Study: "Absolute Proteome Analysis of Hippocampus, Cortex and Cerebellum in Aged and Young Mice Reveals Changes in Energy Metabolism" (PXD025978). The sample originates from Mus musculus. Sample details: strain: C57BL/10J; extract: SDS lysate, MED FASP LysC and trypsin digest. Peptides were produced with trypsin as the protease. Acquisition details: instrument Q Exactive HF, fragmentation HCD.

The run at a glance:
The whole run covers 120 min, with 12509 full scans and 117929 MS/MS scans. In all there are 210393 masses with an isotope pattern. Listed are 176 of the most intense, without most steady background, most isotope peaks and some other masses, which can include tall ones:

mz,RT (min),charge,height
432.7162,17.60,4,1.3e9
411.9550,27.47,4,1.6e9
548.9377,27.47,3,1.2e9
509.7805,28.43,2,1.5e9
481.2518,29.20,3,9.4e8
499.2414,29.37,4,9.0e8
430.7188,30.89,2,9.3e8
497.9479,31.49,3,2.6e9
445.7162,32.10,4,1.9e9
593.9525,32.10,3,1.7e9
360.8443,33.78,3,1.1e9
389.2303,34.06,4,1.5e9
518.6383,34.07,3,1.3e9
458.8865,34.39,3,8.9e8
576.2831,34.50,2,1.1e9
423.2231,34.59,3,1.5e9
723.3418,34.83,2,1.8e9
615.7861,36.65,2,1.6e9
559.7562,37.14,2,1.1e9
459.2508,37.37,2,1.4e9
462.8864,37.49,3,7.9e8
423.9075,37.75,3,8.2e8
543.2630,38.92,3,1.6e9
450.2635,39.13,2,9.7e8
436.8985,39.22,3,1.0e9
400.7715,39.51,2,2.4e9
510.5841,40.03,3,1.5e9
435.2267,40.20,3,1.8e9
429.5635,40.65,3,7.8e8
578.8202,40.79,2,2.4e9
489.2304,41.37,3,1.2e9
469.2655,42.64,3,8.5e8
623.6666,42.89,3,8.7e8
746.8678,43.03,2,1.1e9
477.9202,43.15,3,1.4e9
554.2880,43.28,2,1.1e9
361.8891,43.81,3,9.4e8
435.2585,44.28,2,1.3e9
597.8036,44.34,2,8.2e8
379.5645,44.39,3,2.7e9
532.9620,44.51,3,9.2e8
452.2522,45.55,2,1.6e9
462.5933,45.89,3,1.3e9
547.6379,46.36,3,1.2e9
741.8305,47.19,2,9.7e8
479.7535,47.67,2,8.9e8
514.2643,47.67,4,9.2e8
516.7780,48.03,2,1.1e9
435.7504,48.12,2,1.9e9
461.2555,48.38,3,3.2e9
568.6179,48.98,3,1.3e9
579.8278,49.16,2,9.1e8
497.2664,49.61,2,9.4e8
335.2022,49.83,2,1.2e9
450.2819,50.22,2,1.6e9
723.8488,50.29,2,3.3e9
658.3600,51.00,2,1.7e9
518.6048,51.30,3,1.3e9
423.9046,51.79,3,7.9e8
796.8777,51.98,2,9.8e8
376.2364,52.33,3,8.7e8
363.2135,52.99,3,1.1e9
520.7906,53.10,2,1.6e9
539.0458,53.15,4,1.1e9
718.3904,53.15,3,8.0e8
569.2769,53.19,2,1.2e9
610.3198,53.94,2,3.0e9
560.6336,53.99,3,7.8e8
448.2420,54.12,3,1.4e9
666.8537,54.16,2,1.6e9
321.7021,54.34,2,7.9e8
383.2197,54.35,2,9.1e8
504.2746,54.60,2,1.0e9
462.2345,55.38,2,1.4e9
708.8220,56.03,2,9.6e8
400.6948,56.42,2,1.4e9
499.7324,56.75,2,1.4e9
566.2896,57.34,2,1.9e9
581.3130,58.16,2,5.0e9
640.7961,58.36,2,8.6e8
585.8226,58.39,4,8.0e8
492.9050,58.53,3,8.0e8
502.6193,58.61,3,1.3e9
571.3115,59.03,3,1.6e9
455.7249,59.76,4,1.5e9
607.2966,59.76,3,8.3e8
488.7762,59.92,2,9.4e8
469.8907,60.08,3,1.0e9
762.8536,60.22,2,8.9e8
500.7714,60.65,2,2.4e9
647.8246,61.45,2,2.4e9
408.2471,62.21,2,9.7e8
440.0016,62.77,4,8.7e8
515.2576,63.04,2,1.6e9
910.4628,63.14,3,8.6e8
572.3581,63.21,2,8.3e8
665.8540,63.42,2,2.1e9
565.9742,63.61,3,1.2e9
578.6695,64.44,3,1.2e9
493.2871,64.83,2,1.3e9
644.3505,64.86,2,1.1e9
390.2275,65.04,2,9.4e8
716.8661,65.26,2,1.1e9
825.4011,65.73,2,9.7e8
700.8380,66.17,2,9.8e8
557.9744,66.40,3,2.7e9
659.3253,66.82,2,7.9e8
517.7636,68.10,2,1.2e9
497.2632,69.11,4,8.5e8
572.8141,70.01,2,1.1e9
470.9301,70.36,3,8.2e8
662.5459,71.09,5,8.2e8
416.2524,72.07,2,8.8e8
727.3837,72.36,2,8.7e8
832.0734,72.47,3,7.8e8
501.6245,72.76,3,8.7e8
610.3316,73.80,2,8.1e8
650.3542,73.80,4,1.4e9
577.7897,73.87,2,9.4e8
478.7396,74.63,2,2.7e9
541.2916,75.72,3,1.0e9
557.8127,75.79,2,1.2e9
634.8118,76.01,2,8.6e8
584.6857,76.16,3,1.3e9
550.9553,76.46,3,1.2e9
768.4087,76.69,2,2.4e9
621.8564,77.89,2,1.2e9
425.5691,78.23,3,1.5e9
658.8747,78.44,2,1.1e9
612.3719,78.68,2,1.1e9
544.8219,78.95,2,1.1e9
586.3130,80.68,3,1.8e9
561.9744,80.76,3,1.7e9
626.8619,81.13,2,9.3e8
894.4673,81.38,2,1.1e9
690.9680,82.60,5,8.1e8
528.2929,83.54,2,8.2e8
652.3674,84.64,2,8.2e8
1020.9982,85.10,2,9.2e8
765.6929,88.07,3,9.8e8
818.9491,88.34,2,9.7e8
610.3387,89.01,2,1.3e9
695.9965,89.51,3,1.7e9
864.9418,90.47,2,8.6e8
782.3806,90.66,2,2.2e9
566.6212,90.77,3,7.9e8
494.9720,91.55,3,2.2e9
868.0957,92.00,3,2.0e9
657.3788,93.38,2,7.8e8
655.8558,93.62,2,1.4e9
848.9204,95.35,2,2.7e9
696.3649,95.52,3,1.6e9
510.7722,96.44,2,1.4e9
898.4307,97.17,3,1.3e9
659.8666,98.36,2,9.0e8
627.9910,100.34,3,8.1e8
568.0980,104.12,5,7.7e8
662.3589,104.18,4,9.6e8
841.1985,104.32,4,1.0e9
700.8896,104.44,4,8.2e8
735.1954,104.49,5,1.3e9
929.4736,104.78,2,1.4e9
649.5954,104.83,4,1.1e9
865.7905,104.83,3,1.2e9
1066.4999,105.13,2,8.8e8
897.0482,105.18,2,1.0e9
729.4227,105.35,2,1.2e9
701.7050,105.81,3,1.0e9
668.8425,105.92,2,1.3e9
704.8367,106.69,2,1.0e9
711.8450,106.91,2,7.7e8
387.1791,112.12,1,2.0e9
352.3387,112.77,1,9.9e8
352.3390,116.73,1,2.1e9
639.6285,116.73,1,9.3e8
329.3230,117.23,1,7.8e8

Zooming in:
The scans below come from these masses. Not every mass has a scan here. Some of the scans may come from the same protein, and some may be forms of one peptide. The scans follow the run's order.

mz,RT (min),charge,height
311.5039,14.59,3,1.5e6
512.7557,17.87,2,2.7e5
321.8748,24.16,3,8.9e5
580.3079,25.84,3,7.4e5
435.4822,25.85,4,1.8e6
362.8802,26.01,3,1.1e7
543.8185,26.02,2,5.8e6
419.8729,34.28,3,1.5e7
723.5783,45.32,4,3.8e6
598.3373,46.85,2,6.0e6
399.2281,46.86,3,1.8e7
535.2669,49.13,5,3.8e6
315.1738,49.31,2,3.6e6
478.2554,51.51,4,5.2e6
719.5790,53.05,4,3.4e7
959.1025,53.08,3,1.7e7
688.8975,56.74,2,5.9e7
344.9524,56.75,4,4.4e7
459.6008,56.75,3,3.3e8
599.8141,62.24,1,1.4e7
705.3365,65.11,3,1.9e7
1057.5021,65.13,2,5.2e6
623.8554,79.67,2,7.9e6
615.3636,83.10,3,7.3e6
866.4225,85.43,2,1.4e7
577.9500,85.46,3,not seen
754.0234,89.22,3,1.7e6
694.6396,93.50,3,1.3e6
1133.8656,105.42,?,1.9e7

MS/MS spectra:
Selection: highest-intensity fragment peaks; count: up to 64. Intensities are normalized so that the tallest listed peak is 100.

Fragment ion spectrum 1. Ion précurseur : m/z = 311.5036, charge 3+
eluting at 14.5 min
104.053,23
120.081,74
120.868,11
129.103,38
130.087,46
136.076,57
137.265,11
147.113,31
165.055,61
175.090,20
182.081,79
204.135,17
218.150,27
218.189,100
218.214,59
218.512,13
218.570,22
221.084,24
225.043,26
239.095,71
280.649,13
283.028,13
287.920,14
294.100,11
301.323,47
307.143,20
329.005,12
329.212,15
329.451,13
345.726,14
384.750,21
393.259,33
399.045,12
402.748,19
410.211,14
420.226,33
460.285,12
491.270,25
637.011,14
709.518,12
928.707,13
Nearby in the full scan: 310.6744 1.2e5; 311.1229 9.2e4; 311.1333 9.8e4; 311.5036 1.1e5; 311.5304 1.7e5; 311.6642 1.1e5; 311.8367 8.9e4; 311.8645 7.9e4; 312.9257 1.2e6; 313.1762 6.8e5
Peptide matches: unknown

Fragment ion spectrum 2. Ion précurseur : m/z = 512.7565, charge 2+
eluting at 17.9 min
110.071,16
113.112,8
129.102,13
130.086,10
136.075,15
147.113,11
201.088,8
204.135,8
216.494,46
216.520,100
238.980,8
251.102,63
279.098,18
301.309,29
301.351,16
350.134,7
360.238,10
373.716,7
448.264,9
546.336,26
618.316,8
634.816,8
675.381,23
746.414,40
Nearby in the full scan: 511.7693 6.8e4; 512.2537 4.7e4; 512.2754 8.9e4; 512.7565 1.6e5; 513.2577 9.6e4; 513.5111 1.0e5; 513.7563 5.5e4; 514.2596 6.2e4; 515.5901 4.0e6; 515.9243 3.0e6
Peptide matches:
- DYAESVGRK - firm, 99%
Matched peaks: 129.102 (y1-H2O); 130.086 (y1-NH3); 136.075 (imm Y); 147.113 (y1); 201.088 (int(AE)); 251.102 (a2); 279.098 (b2); 350.134 (b3); 360.238 (y3); 373.716 (y7++); 546.336 (y5); 675.381 (y6); 746.414 (y7)

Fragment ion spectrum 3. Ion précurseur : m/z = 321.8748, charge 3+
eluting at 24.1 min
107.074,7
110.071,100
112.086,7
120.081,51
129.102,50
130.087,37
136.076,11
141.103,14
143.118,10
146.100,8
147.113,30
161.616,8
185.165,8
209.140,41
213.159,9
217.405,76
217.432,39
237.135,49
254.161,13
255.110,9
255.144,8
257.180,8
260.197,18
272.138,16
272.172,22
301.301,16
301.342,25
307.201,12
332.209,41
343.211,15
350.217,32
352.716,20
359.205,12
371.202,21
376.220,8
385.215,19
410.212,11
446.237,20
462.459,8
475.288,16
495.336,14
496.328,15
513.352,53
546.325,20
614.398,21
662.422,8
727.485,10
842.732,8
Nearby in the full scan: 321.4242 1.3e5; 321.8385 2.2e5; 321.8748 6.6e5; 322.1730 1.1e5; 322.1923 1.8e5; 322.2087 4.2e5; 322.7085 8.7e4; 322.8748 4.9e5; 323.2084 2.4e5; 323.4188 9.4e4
Peptide matches:
- HVLTPRIK - firm, 99%
Matched peaks: 110.071 (imm H); 112.086 (imm R-NH3); 129.102 (y1-H2O); 130.087 (y1-NH3); 147.113 (y1); 185.165 (int(VL-CO)); 209.140 (a2); 213.159 (int(VL)); 237.135 (b2); 254.161 (int(PR)); 257.180 (y4++); 260.197 (y2); 332.209 (b3-H2O); 350.217 (b3); 352.716 (b6++); 496.328 (y4-NH3); 513.352 (y4); 614.398 (y5); 727.485 (y6)

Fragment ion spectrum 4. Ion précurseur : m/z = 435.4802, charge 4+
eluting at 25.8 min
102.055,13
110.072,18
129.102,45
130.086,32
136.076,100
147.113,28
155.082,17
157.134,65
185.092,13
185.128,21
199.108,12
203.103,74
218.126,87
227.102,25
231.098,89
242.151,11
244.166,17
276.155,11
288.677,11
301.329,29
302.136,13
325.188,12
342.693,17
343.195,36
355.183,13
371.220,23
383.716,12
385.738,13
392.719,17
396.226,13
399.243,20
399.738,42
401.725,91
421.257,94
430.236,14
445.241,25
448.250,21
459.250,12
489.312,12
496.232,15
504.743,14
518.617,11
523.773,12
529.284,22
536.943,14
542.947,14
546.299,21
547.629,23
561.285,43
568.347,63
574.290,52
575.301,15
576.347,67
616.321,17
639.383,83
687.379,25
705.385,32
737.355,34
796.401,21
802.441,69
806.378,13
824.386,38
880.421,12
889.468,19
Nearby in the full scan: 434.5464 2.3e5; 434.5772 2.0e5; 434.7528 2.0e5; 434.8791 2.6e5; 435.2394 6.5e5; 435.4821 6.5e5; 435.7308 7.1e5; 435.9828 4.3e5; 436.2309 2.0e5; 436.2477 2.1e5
Peptide matches:
- IGSRSSVYSPESSVRK - good, 90%
Matched peaks: 102.055 (imm E); 129.102 (y1-H2O); 130.086 (y1-NH3); 136.076 (imm Y); 147.113 (y1); 288.677 (y5++); 392.719 (y7-H2O++); 401.725 (y7++); 445.241 (y8++); 489.312 (y4); 576.347 (y5); 687.379 (b7); 705.385 (y6); 802.441 (y7); 889.468 (y8)

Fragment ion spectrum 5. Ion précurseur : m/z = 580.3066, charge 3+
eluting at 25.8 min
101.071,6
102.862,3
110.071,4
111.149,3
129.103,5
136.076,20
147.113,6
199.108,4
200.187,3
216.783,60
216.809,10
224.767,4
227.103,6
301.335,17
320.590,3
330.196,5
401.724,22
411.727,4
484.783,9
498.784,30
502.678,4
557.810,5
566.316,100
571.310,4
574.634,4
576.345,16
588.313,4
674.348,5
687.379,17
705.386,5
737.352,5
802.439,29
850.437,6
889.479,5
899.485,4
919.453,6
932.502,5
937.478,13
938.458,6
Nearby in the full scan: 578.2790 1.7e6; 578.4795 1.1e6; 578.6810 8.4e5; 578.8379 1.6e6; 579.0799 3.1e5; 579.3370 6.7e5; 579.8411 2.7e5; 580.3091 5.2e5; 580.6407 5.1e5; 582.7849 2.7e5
The same neutral mass as scan 4, in a different charge state and at about the same time. Shared peaks include scan 4's b7, y1, y5, y6, y7, y7++ and y8.
Peptide matches:
- IGSRSSVYSPESSVRK - good, 90%
Matched peaks: 129.103 (y1-H2O); 136.076 (imm Y); 147.113 (y1); 401.724 (y7++); 574.634 (precursor-NH3+++); 576.345 (y5); 588.313 (b6); 687.379 (b7); 705.386 (y6); 802.439 (y7); 850.437 (b8); 889.479 (y8); 919.453 (b9-H2O); 937.478 (b9)

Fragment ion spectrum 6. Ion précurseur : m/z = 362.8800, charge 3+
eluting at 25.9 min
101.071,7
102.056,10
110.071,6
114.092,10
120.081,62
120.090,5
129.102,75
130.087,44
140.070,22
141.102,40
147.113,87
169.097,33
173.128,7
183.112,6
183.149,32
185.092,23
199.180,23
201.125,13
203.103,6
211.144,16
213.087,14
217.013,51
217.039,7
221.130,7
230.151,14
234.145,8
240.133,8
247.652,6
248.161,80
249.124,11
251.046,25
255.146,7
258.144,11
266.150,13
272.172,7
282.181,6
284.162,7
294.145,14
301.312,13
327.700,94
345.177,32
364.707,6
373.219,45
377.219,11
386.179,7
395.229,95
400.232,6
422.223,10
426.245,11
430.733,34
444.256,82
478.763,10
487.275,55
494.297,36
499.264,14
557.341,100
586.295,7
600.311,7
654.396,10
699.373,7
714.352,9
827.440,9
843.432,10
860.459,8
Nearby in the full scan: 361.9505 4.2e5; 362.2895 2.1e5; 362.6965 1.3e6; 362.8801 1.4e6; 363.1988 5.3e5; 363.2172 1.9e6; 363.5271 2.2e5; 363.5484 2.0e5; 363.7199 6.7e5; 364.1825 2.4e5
Peptide matches:
- ILDNRISQK - firm, 99%
Matched peaks: 101.071 (imm Q); 129.102 (y1-H2O); 130.087 (y1-NH3); 147.113 (y1); 199.180 (a2); 258.144 (y2-NH3); 345.177 (y3-NH3); 364.707 (y6-NH3++); 373.219 (y6++); 386.179 (int(DNR)); 422.223 (y7-NH3++); 430.733 (y7++); 478.763 (y8-NH3++); 487.275 (y8++); 499.264 (int(LDNR)); 843.432 (y7-NH3); 860.459 (y7)
Looks chimeric with: APLATPR, charge 2, m/z 363.22; its peaks: 169.097 (b2); 272.172 (y2); 282.181 (b3); 444.256 (y4); 557.341 (y5); 654.396 (y6)

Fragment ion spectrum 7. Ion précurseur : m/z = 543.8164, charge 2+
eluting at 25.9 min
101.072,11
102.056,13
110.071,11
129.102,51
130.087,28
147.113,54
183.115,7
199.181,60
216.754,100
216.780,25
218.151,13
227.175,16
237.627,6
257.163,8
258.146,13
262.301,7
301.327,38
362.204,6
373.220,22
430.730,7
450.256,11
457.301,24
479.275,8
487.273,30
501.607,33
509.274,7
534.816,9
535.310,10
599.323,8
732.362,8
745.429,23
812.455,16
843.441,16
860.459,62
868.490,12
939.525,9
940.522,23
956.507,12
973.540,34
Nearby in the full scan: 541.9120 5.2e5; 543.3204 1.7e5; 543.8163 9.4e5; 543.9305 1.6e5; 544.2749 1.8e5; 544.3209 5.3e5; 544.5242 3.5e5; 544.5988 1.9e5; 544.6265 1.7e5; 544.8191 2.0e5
The same neutral mass as scan 6, at another charge and at about the same time. Recurring here: that scan's y1, y6++, y7, y7++ and y8++.
Peptide matches:
- ILDNRISQK - firm, 99%
Matched peaks: 101.072 (imm Q); 129.102 (y1-H2O); 130.087 (y1-NH3); 147.113 (y1); 199.181 (a2); 227.175 (b2); 257.163 (y2-H2O); 258.146 (y2-NH3); 362.204 (y3); 373.220 (y6++); 430.730 (y7++); 487.273 (y8++); 534.816 (precursor-H2O++); 535.310 (precursor-NH3++); 745.429 (y6); 812.455 (b7); 843.441 (y7-NH3); 860.459 (y7); 940.522 (b8); 956.507 (y8-NH3); 973.540 (y8)

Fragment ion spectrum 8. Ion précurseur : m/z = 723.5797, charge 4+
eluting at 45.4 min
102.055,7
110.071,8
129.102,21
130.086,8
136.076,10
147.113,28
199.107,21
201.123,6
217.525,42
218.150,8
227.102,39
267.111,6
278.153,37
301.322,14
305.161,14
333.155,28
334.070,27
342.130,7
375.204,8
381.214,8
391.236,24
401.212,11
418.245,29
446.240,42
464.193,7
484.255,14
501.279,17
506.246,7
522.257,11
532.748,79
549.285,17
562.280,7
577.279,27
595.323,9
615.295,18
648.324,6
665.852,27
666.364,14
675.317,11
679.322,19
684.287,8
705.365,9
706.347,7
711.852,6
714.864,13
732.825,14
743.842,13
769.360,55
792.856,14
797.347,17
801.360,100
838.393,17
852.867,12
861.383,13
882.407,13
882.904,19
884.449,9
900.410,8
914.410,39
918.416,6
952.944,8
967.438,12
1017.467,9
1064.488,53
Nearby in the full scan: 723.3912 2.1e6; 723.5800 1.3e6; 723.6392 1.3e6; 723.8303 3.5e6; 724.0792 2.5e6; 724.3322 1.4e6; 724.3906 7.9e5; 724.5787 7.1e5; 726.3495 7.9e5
Peptide matches:
- RQREPTM[+15.9949]QWQEDPEPEDENVYAK - firm, 99%
Matched peaks: 102.055 (imm E); 129.102 (y1-H2O); 130.086 (y1-NH3); 136.076 (imm Y); 147.113 (y1); 201.123 (y2-NH3); 218.150 (y2); 342.130 (int(EDP)); 381.214 (y3); 484.255 (int(REPT)); 522.257 (b8++); 532.748 (y9++); 615.295 (b9++); 679.322 (b10++); 684.287 (int(PEDENV)); 706.347 (y6-NH3); 743.842 (b11++); 801.360 (b12++); 838.393 (y7); 914.410 (b14++); 967.438 (y8); 1064.488 (y9)

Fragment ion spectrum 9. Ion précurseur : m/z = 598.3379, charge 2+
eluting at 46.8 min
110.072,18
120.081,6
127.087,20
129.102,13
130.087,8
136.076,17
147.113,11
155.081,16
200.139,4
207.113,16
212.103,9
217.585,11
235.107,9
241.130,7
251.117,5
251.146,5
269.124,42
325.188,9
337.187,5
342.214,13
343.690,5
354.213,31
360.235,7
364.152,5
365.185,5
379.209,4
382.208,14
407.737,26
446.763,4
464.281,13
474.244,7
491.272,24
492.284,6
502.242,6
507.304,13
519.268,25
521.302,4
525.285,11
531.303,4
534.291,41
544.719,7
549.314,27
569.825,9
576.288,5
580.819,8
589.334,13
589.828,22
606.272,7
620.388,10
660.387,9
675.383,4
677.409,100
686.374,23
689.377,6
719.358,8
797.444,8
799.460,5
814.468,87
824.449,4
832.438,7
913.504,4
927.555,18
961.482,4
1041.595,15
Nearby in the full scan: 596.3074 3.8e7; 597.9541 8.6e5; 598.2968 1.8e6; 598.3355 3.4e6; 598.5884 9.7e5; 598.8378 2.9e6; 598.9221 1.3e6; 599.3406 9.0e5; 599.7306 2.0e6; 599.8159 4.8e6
Peptide matches:
- GPNLHGLFGRK - firm, 99%
Matched peaks: 110.072 (imm H); 120.081 (imm F); 127.087 (a2); 129.102 (y1-H2O); 130.087 (y1-NH3); 147.113 (y1); 155.081 (b2); 212.103 (int(PN)); 241.130 (a3); 269.124 (b3); 325.188 (int(PNL)); 354.213 (a4); 360.235 (y3); 365.185 (b4-NH3); 382.208 (b4); 407.737 (y7++); 464.281 (y8++); 491.272 (a5); 502.242 (b5-NH3); 507.304 (y4); 519.268 (b5); 521.302 (y9++); 525.285 (b10++); 569.825 (y10++); 576.288 (b6); 589.334 (precursor-H2O++); 589.828 (precursor-NH3++); 620.388 (y5); 660.387 (y6-NH3); 677.409 (y6); 689.377 (b7); 797.444 (y7-NH3); 814.468 (y7); 927.555 (y8); 1041.595 (y9)

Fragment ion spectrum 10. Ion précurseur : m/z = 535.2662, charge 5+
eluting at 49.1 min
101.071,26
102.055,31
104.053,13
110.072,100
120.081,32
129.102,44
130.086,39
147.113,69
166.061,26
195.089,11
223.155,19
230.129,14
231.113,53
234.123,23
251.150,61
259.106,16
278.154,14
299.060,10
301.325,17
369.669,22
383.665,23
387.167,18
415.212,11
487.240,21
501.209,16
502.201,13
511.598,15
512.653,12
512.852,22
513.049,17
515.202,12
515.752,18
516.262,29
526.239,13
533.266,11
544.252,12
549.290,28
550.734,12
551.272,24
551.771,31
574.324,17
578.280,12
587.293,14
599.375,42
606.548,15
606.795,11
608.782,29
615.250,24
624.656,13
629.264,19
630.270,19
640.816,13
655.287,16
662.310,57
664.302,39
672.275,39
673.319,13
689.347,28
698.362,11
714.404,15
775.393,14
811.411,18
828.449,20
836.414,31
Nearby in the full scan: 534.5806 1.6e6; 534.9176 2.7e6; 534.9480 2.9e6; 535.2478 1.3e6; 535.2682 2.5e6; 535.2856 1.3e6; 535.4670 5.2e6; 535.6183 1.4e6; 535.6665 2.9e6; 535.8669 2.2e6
Peptide matches:
- LHIHFDRIDRNEVPEEQEHMK - good, 90%
Matched peaks: 101.071 (imm Q); 102.055 (imm E); 104.053 (imm M); 110.072 (imm H); 120.081 (imm F); 129.102 (y1-H2O); 130.086 (y1-NH3); 147.113 (y1); 223.155 (a2); 251.150 (b2); 278.154 (y2); 415.212 (y3); 512.653 (y20^5); 512.852 (y20^5 isotope); 513.049 (y20^5 2nd isotope); 516.262 (b12+++); 526.239 (y4-H2O); 544.252 (y4); 549.290 (b13+++); 624.656 (b15+++); 655.287 (y5-NH3)

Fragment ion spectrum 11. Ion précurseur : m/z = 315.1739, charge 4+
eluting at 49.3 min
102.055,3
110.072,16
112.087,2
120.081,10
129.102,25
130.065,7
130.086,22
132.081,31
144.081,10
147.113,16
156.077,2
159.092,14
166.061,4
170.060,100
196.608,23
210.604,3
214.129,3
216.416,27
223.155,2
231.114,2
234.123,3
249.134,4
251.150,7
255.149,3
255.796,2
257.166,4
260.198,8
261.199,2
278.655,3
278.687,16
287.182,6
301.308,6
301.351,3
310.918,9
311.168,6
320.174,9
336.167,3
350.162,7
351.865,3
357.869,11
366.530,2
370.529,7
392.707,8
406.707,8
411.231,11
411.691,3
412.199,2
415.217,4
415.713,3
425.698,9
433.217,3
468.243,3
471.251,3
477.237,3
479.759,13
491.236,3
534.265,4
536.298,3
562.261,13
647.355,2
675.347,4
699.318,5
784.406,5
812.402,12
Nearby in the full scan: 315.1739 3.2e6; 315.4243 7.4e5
Peptide matches:
- WLHERFEIK - firm, 98%
Matched peaks: 102.055 (imm E); 110.072 (imm H); 112.087 (imm R-NH3); 120.081 (imm F); 129.102 (y1-H2O); 130.086 (y1-NH3); 147.113 (y1); 159.092 (imm W); 260.198 (y2); 310.918 (precursor-NH3++++); 311.168 (precursor-NH3++++ isotope); 320.174 (y7+++); 357.869 (y8+++); 411.231 (y6++); 433.217 (int(ERF)); 471.251 (y7-NH3++); 479.759 (y7++); 491.236 (b7-NH3++); 536.298 (int(LHER)); 562.261 (int(ERFE))

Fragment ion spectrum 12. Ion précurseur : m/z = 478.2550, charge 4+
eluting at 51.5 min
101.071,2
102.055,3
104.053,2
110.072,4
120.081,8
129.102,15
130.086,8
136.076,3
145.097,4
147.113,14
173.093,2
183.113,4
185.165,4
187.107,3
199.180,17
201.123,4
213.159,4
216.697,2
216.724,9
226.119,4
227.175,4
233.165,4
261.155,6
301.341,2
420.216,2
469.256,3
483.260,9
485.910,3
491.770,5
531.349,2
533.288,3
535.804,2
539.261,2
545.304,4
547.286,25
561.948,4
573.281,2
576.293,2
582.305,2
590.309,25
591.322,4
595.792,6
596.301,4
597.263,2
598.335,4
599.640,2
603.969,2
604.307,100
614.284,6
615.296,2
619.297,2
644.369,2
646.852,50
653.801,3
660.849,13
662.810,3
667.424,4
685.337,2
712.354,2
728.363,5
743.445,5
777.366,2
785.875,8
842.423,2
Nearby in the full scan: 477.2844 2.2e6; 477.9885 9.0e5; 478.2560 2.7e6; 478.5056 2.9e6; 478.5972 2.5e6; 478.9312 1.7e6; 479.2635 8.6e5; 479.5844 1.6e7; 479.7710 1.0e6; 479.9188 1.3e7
Peptide matches:
- ILLDLQRTHEDESVNK - good, 90%
Matched peaks: 101.071 (imm Q); 102.055 (imm E); 110.072 (imm H); 129.102 (y1-H2O); 130.086 (y1-NH3); 147.113 (y1); 199.180 (a2); 227.175 (b2); 261.155 (y2); 485.910 (y12+++); 561.948 (y14+++); 576.293 (y5); 599.640 (y15+++); 662.810 (y11-H2O++); 728.363 (y12++); 777.366 (y13-NH3++); 785.875 (y13++); 842.423 (y14++)

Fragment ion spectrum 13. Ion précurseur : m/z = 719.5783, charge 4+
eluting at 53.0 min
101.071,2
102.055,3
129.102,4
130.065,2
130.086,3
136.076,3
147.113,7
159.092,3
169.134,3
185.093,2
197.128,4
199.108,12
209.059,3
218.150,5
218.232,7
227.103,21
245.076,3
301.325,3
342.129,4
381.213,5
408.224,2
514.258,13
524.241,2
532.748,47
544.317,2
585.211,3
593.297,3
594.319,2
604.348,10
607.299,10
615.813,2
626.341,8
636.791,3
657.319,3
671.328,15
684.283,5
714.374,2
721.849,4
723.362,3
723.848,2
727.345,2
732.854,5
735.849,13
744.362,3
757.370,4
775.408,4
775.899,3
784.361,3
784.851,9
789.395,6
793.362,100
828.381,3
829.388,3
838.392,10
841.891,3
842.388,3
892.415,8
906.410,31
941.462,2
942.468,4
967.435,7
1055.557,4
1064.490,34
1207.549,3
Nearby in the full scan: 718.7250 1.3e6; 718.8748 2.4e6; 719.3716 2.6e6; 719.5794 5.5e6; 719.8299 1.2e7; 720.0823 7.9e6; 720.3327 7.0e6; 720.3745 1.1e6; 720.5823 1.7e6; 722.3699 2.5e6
Against scan 8, the neutral mass is about 16.01 Da lighter. The peaks in common include scan 8's y1, y2, y3, y7, y8, y9 and y9++. Shifted by that mass, divided by the ion's charge: that scan's b8++ to 514.258, b9++ to 607.299, b10++ to 671.328, b11++ to 735.849, b12++ to 793.362.
Peptide matches:
- RQREPTMQWQEDPEPEDENVYAK - firm, 99%
Matched peaks: 101.071 (imm Q); 102.055 (imm E); 129.102 (y1-H2O); 130.086 (y1-NH3); 136.076 (imm Y); 147.113 (y1); 159.092 (imm W); 199.108 (int(PT)); 218.150 (y2); 227.103 (int(EP)); 245.076 (int(ED)); 342.129 (int(EDP)); 381.213 (y3); 514.258 (b8++); 532.748 (y9++); 585.211 (int(PEDEN)); 594.319 (y5); 607.299 (b9++); 636.791 (y11-H2O++); 671.328 (b10++); 684.283 (int(PEDENV)); 723.362 (y6); 735.849 (b11++); 784.361 (b12-H2O++); 784.851 (b12-NH3++); 793.362 (b12++); 838.392 (y7); 841.891 (b13++); 842.388 (b13++ isotope); 906.410 (b14++); 967.435 (y8); 1064.490 (y9)

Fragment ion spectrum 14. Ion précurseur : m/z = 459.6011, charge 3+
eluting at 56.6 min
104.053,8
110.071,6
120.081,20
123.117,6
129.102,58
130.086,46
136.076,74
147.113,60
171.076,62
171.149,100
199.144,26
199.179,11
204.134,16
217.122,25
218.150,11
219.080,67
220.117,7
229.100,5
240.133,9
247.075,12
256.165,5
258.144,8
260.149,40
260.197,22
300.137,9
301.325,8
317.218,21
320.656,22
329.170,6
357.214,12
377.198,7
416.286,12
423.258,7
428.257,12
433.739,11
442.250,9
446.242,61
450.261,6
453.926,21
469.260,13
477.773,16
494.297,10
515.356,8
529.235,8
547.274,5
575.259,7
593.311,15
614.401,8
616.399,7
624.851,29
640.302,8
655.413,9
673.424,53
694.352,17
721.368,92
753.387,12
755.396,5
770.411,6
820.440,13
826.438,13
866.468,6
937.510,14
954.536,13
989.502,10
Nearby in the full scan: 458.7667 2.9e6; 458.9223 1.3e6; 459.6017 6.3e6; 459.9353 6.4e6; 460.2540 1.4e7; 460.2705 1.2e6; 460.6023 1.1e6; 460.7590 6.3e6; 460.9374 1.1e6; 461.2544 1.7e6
Peptide matches:
- KGERADLIAYLK - firm, 99%
Matched peaks: 129.102 (y1-H2O); 130.086 (y1-NH3); 136.076 (imm Y); 147.113 (y1); 260.197 (y2); 320.656 (b6-NH3++); 329.170 (b6++); 377.198 (b7-NH3++); 423.258 (y3); 433.739 (b8-NH3++); 442.250 (b8++); 453.926 (precursor-NH3+++); 469.260 (b9-NH3++); 477.773 (b9++); 494.297 (y4); 624.851 (y11++); 640.302 (b6-NH3); 753.387 (b7-NH3); 770.411 (b7); 866.468 (b8-NH3); 937.510 (b9-NH3); 954.536 (b9)

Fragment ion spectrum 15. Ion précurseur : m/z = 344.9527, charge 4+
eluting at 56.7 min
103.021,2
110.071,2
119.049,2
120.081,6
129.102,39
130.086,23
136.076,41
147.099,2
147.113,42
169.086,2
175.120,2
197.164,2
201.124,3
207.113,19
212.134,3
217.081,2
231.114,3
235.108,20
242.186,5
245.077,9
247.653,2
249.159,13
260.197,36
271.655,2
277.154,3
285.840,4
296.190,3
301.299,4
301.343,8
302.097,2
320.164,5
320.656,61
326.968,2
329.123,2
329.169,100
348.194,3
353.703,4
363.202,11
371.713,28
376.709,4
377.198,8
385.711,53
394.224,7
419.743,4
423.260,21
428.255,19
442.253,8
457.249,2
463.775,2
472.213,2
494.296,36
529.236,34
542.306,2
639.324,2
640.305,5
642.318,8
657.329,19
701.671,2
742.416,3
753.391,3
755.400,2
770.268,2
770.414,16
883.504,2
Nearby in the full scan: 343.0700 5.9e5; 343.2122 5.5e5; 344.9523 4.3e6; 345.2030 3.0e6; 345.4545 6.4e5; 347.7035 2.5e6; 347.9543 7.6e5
The same neutral mass as scan 14, at another charge and at about the same time. Recurring here: that scan's b6++, b7, b8++, y1, y2, y3 and y4.
Peptide matches:
- KGERADLIAYLK - firm, 99%
Matched peaks: 129.102 (y1-H2O); 130.086 (y1-NH3); 136.076 (imm Y); 147.113 (y1); 207.113 (int(AY-CO)); 212.134 (y3++); 235.108 (int(AY)); 242.186 (y2-H2O); 247.653 (y4++); 249.159 (int(YL-CO)); 260.197 (y2); 271.655 (b5++); 277.154 (int(YL)); 320.164 (b6-H2O++); 320.656 (b6-NH3++); 329.169 (b6++); 348.194 (int(IAY)); 376.709 (b7-H2O++); 377.198 (b7-NH3++); 385.711 (b7++); 423.260 (y3); 442.253 (b8++); 472.213 (int(ERAD)); 494.296 (y4); 542.306 (b5); 639.324 (b6-H2O); 640.305 (b6-NH3); 657.329 (b6); 742.416 (a7); 753.391 (b7-NH3); 770.414 (b7); 883.504 (b8)

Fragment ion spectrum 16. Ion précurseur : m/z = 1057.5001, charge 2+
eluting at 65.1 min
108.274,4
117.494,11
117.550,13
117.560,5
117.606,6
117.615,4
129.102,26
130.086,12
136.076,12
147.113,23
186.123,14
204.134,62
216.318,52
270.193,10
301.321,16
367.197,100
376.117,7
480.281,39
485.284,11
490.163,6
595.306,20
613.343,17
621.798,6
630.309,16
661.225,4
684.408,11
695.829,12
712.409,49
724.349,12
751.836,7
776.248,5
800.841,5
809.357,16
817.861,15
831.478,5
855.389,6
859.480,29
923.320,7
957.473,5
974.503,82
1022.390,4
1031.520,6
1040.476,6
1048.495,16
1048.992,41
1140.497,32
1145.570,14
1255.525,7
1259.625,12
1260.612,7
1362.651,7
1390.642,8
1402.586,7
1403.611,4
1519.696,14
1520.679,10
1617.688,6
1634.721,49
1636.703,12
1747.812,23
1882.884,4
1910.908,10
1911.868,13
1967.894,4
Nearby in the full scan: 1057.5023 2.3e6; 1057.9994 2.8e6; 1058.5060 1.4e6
Peptide matches:
- RISQQVFDGNNMEDIYGK - firm, 99%
Matched peaks: 129.102 (y1-H2O); 130.086 (y1-NH3); 136.076 (imm Y); 147.113 (y1); 186.123 (y2-H2O); 204.134 (y2); 270.193 (b2); 367.197 (y3); 376.117 (int(MED)); 480.281 (y4); 485.284 (b4); 490.163 (int(NMED)); 595.306 (y5); 613.343 (b5); 621.798 (b11-NH3++); 630.309 (b11++); 695.829 (b12++); 712.409 (b6); 724.349 (y6); 751.836 (b13-NH3++); 809.357 (b14-NH3++); 817.861 (b14++); 831.478 (a7); 855.389 (y7); 859.480 (b7); 957.473 (b8-NH3); 974.503 (b8); 1031.520 (b9); 1048.495 (precursor-H2O++); 1048.992 (precursor-NH3++); 1140.497 (y10); 1145.570 (b10); 1255.525 (y11); 1259.625 (b11); 1362.651 (a12); 1390.642 (b12); 1402.586 (y12); 1519.696 (b13); 1617.688 (b14-NH3); 1634.721 (b14); 1747.812 (b15); 1967.894 (b17)

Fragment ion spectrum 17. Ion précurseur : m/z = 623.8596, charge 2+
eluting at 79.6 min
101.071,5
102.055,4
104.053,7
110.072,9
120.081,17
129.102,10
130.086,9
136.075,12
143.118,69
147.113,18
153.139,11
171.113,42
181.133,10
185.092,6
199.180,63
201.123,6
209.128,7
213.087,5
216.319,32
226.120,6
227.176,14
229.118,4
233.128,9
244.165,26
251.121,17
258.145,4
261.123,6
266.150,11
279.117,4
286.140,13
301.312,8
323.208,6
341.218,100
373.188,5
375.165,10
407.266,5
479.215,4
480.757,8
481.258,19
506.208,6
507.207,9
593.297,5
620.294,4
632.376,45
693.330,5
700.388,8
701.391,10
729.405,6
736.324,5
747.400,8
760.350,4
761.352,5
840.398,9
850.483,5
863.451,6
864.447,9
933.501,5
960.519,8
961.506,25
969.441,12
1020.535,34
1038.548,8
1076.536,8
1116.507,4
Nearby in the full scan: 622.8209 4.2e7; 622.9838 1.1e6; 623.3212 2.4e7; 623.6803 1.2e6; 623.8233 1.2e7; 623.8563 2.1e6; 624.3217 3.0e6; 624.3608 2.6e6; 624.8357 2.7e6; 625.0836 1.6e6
Peptide matches:
- LISSVDPQFLK - fair, 75%
Matched peaks: 101.071 (imm Q); 120.081 (imm F); 129.102 (y1-H2O); 130.086 (y1-NH3); 147.113 (y1); 199.180 (a2); 227.176 (b2); 373.188 (int(PQF)); 407.266 (y3); 632.376 (y5); 747.400 (y6); 933.501 (y8); 1020.535 (y9)
Looks chimeric with: MFEFQNFER, charge 2, m/z 624.28; its peaks: 279.117 (b2); 693.330 (y5); 840.398 (y6); 969.441 (y7); 1116.507 (y8)

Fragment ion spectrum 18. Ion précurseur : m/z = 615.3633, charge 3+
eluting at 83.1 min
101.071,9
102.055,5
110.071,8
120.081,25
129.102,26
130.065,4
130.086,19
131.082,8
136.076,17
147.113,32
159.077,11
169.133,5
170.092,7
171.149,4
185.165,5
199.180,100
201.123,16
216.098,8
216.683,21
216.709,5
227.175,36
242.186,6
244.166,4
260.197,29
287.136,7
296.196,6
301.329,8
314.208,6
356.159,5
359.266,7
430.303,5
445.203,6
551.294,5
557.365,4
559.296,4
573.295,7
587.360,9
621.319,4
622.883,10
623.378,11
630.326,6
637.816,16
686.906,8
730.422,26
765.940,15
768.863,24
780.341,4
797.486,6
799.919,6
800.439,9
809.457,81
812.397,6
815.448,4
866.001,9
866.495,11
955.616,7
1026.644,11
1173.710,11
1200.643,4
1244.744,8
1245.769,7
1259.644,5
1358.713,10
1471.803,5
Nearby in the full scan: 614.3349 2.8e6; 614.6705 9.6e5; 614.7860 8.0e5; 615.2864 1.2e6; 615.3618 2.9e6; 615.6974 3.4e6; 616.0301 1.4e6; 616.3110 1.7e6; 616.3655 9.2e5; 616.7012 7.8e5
Peptide matches:
- LLSASQAFAAQRGLAVLK - firm, 99%
Matched peaks: 101.071 (imm Q); 120.081 (imm F); 129.102 (y1-H2O); 130.086 (y1-NH3); 131.082 (int(SA-CO)); 147.113 (y1); 159.077 (int(SA)); 199.180 (a2); 201.123 (int(LS)); 216.098 (int(SQ)); 227.175 (b2); 242.186 (y2-H2O); 260.197 (y2); 287.136 (int(ASQ)); 296.196 (b3-H2O); 314.208 (b3); 359.266 (y3); 430.303 (y4); 587.360 (y11++); 622.883 (y12++); 623.378 (y12++ isotope); 686.906 (y13++); 730.422 (y14++); 765.940 (y15++); 809.457 (y16++); 866.001 (y17++); 866.495 (y17++ isotope); 1026.644 (y10); 1173.710 (y11); 1244.744 (y12)

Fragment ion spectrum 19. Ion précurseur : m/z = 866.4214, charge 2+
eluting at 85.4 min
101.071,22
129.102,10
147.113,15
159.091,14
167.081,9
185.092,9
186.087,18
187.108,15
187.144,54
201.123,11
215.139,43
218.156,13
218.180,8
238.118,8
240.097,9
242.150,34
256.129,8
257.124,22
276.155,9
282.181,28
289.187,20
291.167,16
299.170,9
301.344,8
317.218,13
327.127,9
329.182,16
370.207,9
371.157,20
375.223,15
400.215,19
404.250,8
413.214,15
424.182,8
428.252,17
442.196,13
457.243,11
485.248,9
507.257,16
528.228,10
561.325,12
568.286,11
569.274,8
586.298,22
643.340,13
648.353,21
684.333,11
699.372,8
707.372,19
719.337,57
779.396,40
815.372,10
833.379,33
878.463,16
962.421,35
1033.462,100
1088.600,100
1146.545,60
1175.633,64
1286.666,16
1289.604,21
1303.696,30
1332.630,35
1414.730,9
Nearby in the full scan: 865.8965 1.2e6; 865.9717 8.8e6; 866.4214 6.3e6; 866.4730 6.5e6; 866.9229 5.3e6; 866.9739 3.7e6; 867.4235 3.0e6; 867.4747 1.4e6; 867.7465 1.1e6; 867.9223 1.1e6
Peptide matches:
- TLGQWIAENPDCLGSK - firm, 99%
Matched peaks: 101.071 (imm Q); 129.102 (y1-H2O); 147.113 (y1); 159.091 (imm W); 186.087 (int(GQ)); 187.144 (a2); 215.139 (b2); 291.167 (y3); 299.170 (int(LGQ)); 327.127 (int(NPD)); 400.215 (b4); 404.250 (y4); 485.248 (int(LGQW)); 507.257 (y5); 568.286 (b5-H2O); 569.274 (b5-NH3); 586.298 (b5); 699.372 (b6); 719.337 (y7); 815.372 (y8-H2O); 833.379 (y8); 962.421 (y9); 1033.462 (y10); 1146.545 (y11); 1332.630 (y12)
Looks chimeric with: VSLQQSPLVMSSVVEK, charge 2, m/z 865.97; its peaks: 187.108 (b2); 276.155 (y2); 375.223 (y3); 428.252 (b4); 561.325 (y5); 643.340 (b6); 648.353 (y6); 779.396 (y7); 878.463 (y8); 1088.600 (y10); 1175.633 (y11); 1303.696 (y12)

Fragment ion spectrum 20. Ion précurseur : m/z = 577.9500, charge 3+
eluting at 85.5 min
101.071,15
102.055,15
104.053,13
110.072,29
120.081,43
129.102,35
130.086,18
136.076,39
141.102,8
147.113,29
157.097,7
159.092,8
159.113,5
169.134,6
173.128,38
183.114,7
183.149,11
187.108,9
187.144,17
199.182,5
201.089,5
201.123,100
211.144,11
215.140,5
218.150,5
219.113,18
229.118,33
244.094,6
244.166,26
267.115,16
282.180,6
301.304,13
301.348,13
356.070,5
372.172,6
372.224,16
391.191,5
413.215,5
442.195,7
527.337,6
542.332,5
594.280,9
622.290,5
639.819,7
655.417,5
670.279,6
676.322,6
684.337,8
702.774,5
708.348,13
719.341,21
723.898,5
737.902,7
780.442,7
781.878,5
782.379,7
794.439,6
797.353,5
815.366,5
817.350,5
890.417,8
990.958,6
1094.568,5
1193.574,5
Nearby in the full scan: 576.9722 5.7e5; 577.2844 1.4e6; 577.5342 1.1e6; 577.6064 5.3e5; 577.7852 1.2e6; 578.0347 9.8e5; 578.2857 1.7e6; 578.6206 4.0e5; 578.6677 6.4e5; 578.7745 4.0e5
The same neutral mass as scan 19, at another charge and at about the same time. Recurring here: scan 19's b2, y1 and y7.
Peptide matches:
- TLGQWIAENPDCLGSK - good, 90%
Matched peaks: 101.071 (imm Q); 102.055 (imm E); 129.102 (y1-H2O); 130.086 (y1-NH3); 147.113 (y1); 159.092 (imm W); 187.144 (a2); 215.140 (b2); 244.166 (a3); 622.290 (y6); 719.341 (y7); 815.366 (y8-H2O)

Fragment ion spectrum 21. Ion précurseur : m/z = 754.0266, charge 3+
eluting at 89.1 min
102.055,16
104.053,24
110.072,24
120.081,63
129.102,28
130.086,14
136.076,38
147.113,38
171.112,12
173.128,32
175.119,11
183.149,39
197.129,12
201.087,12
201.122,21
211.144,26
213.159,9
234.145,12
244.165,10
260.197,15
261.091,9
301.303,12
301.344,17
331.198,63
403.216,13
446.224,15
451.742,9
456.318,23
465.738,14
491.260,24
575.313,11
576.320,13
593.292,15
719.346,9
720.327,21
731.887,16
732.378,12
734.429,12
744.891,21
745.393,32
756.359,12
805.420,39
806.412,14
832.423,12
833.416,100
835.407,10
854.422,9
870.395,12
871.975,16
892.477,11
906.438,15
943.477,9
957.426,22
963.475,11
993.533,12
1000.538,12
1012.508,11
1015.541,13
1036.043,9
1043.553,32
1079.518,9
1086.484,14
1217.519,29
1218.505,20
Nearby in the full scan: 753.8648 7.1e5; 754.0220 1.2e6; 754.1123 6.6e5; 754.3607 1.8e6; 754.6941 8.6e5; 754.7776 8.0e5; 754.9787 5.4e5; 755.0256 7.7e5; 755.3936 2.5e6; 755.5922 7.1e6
Peptide matches:
- YREVN[+0.9840]GLPIMESNYFDPSK - good, 90%
Matched peaks: 102.055 (imm E); 104.053 (imm M); 120.081 (imm F); 129.102 (y1-H2O); 130.086 (y1-NH3); 136.076 (imm Y); 147.113 (y1); 171.112 (int(GL)); 183.149 (int(LP-CO)); 211.144 (int(LP)); 234.145 (y2); 261.091 (int(ME)); 331.198 (y3); 446.224 (y4); 465.738 (b8++); 593.292 (y5); 720.327 (b6); 756.359 (y6); 805.420 (a7); 833.416 (b7); 870.395 (y7); 906.438 (y16++); 957.426 (y8); 1043.553 (b9); 1086.484 (y9); 1217.519 (y10)

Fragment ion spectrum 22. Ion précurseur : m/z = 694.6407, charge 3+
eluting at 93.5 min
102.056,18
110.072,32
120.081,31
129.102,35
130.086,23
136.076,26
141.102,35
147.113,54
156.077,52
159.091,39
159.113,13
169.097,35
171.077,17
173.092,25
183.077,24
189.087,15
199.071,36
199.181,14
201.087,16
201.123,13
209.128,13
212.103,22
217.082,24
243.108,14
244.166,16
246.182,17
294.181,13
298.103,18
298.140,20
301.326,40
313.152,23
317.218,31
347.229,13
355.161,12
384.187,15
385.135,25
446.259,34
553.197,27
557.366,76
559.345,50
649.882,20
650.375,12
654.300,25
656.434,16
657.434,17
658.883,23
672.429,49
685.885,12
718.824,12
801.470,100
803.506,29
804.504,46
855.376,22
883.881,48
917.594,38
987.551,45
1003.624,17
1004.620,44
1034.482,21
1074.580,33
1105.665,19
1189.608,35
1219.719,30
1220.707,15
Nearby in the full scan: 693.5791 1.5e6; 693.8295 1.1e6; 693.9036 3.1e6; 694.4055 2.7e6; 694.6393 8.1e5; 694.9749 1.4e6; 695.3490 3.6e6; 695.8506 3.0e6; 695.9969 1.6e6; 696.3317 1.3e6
Peptide matches:
- ESVGGDTEAMASALRNCFSH - good, 90%
Matched peaks: 102.056 (a1); 110.072 (imm H); 120.081 (imm F); 156.077 (y1); 189.087 (a2); 199.071 (b2-H2O); 217.082 (b2); 243.108 (y2); 298.140 (b3-H2O); 355.161 (b4-H2O); 654.300 (y12++); 718.824 (y13++); 855.376 (y16++); 883.881 (y17++); 1034.482 (y9)

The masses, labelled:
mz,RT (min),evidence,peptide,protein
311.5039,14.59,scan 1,unknown,-
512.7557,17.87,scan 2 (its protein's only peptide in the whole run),DYAESVGRK,Ncoa5 (rests on one peptide)
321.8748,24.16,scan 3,HVLTPRIK,Agpat5
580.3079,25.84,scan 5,IGSRSSVYSPESSVRK,Ppip5k1
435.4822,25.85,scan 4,IGSRSSVYSPESSVRK,Ppip5k1
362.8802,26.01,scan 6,ILDNRISQK,Mpi
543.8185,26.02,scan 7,ILDNRISQK,Mpi
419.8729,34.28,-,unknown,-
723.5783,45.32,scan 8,RQREPTM[+15.9949]QWQEDPEPEDENVYAK,Ndufb11
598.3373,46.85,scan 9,GPNLHGLFGRK,Cycs
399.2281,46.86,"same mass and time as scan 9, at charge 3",GPNLHGLFGRK,Cycs
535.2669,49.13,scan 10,LHIHFDRIDRNEVPEEQEHMK,Agpat5
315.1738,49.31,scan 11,WLHERFEIK,Agpat5
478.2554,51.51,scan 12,ILLDLQRTHEDESVNK,Ppip5k1
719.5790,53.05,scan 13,RQREPTMQWQEDPEPEDENVYAK,Ndufb11
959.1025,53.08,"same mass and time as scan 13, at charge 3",RQREPTMQWQEDPEPEDENVYAK,Ndufb11
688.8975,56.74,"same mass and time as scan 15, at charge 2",KGERADLIAYLK,Cycs
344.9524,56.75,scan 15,KGERADLIAYLK,Cycs
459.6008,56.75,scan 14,KGERADLIAYLK,Cycs
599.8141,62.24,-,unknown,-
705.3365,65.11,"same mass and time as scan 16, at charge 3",RISQQVFDGNNMEDIYGK,Mpi
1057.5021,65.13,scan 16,RISQQVFDGNNMEDIYGK,Mpi
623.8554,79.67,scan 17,LISSVDPQFLK (uncertain),"Pbdc1, if the peptide is right"
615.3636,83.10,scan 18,LLSASQAFAAQRGLAVLK,Agpat5
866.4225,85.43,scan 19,TLGQWIAENPDCLGSK,Mpi
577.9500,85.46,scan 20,TLGQWIAENPDCLGSK,Mpi
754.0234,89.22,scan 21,YREVN[+0.9840]GLPIMESNYFDPSK,Ndufb11
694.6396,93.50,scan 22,ESVGGDTEAMASALRNCFSH,Mpi
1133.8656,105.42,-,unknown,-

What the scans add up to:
- Scans 3, 10, 11 and 18: 4 peptides of 1-acyl-sn-glycerol-3-phosphate acyltransferase epsilon (Agpat5, Q9D1E8). These scans cover residues 184-209, 259-279 and 281-289 of its 365 residues.
- Scans 4, 5 and 12: 2 peptides of Inositol hexakisphosphate and diphosphoinositol-pentakisphosphate kinase 1 (Ppip5k1, A2ARP1). These scans cover residues 226-241 and 798-813 of its 1436 residues.
- Scans 6, 7, 16, 19, 20 and 22: 4 peptides of Mannose-6-phosphate isomerase (Mpi, Q924M7). These scans cover residues 61-85, 181-200 and 219-236 of its 423 residues.
- Scans 8, 13 and 21: 2 peptides of NADH dehydrogenase [ubiquinone] 1 beta subcomplex subunit 11, mitochondrial (Ndufb11, O09111). These scans cover residues 45-67 and 126-144 of its 151 residues.
- Scans 9, 14 and 15: 2 peptides of Cytochrome c, somatic (Cycs, P62897). These scans cover residues 30-40 and 89-100 of its 105 residues.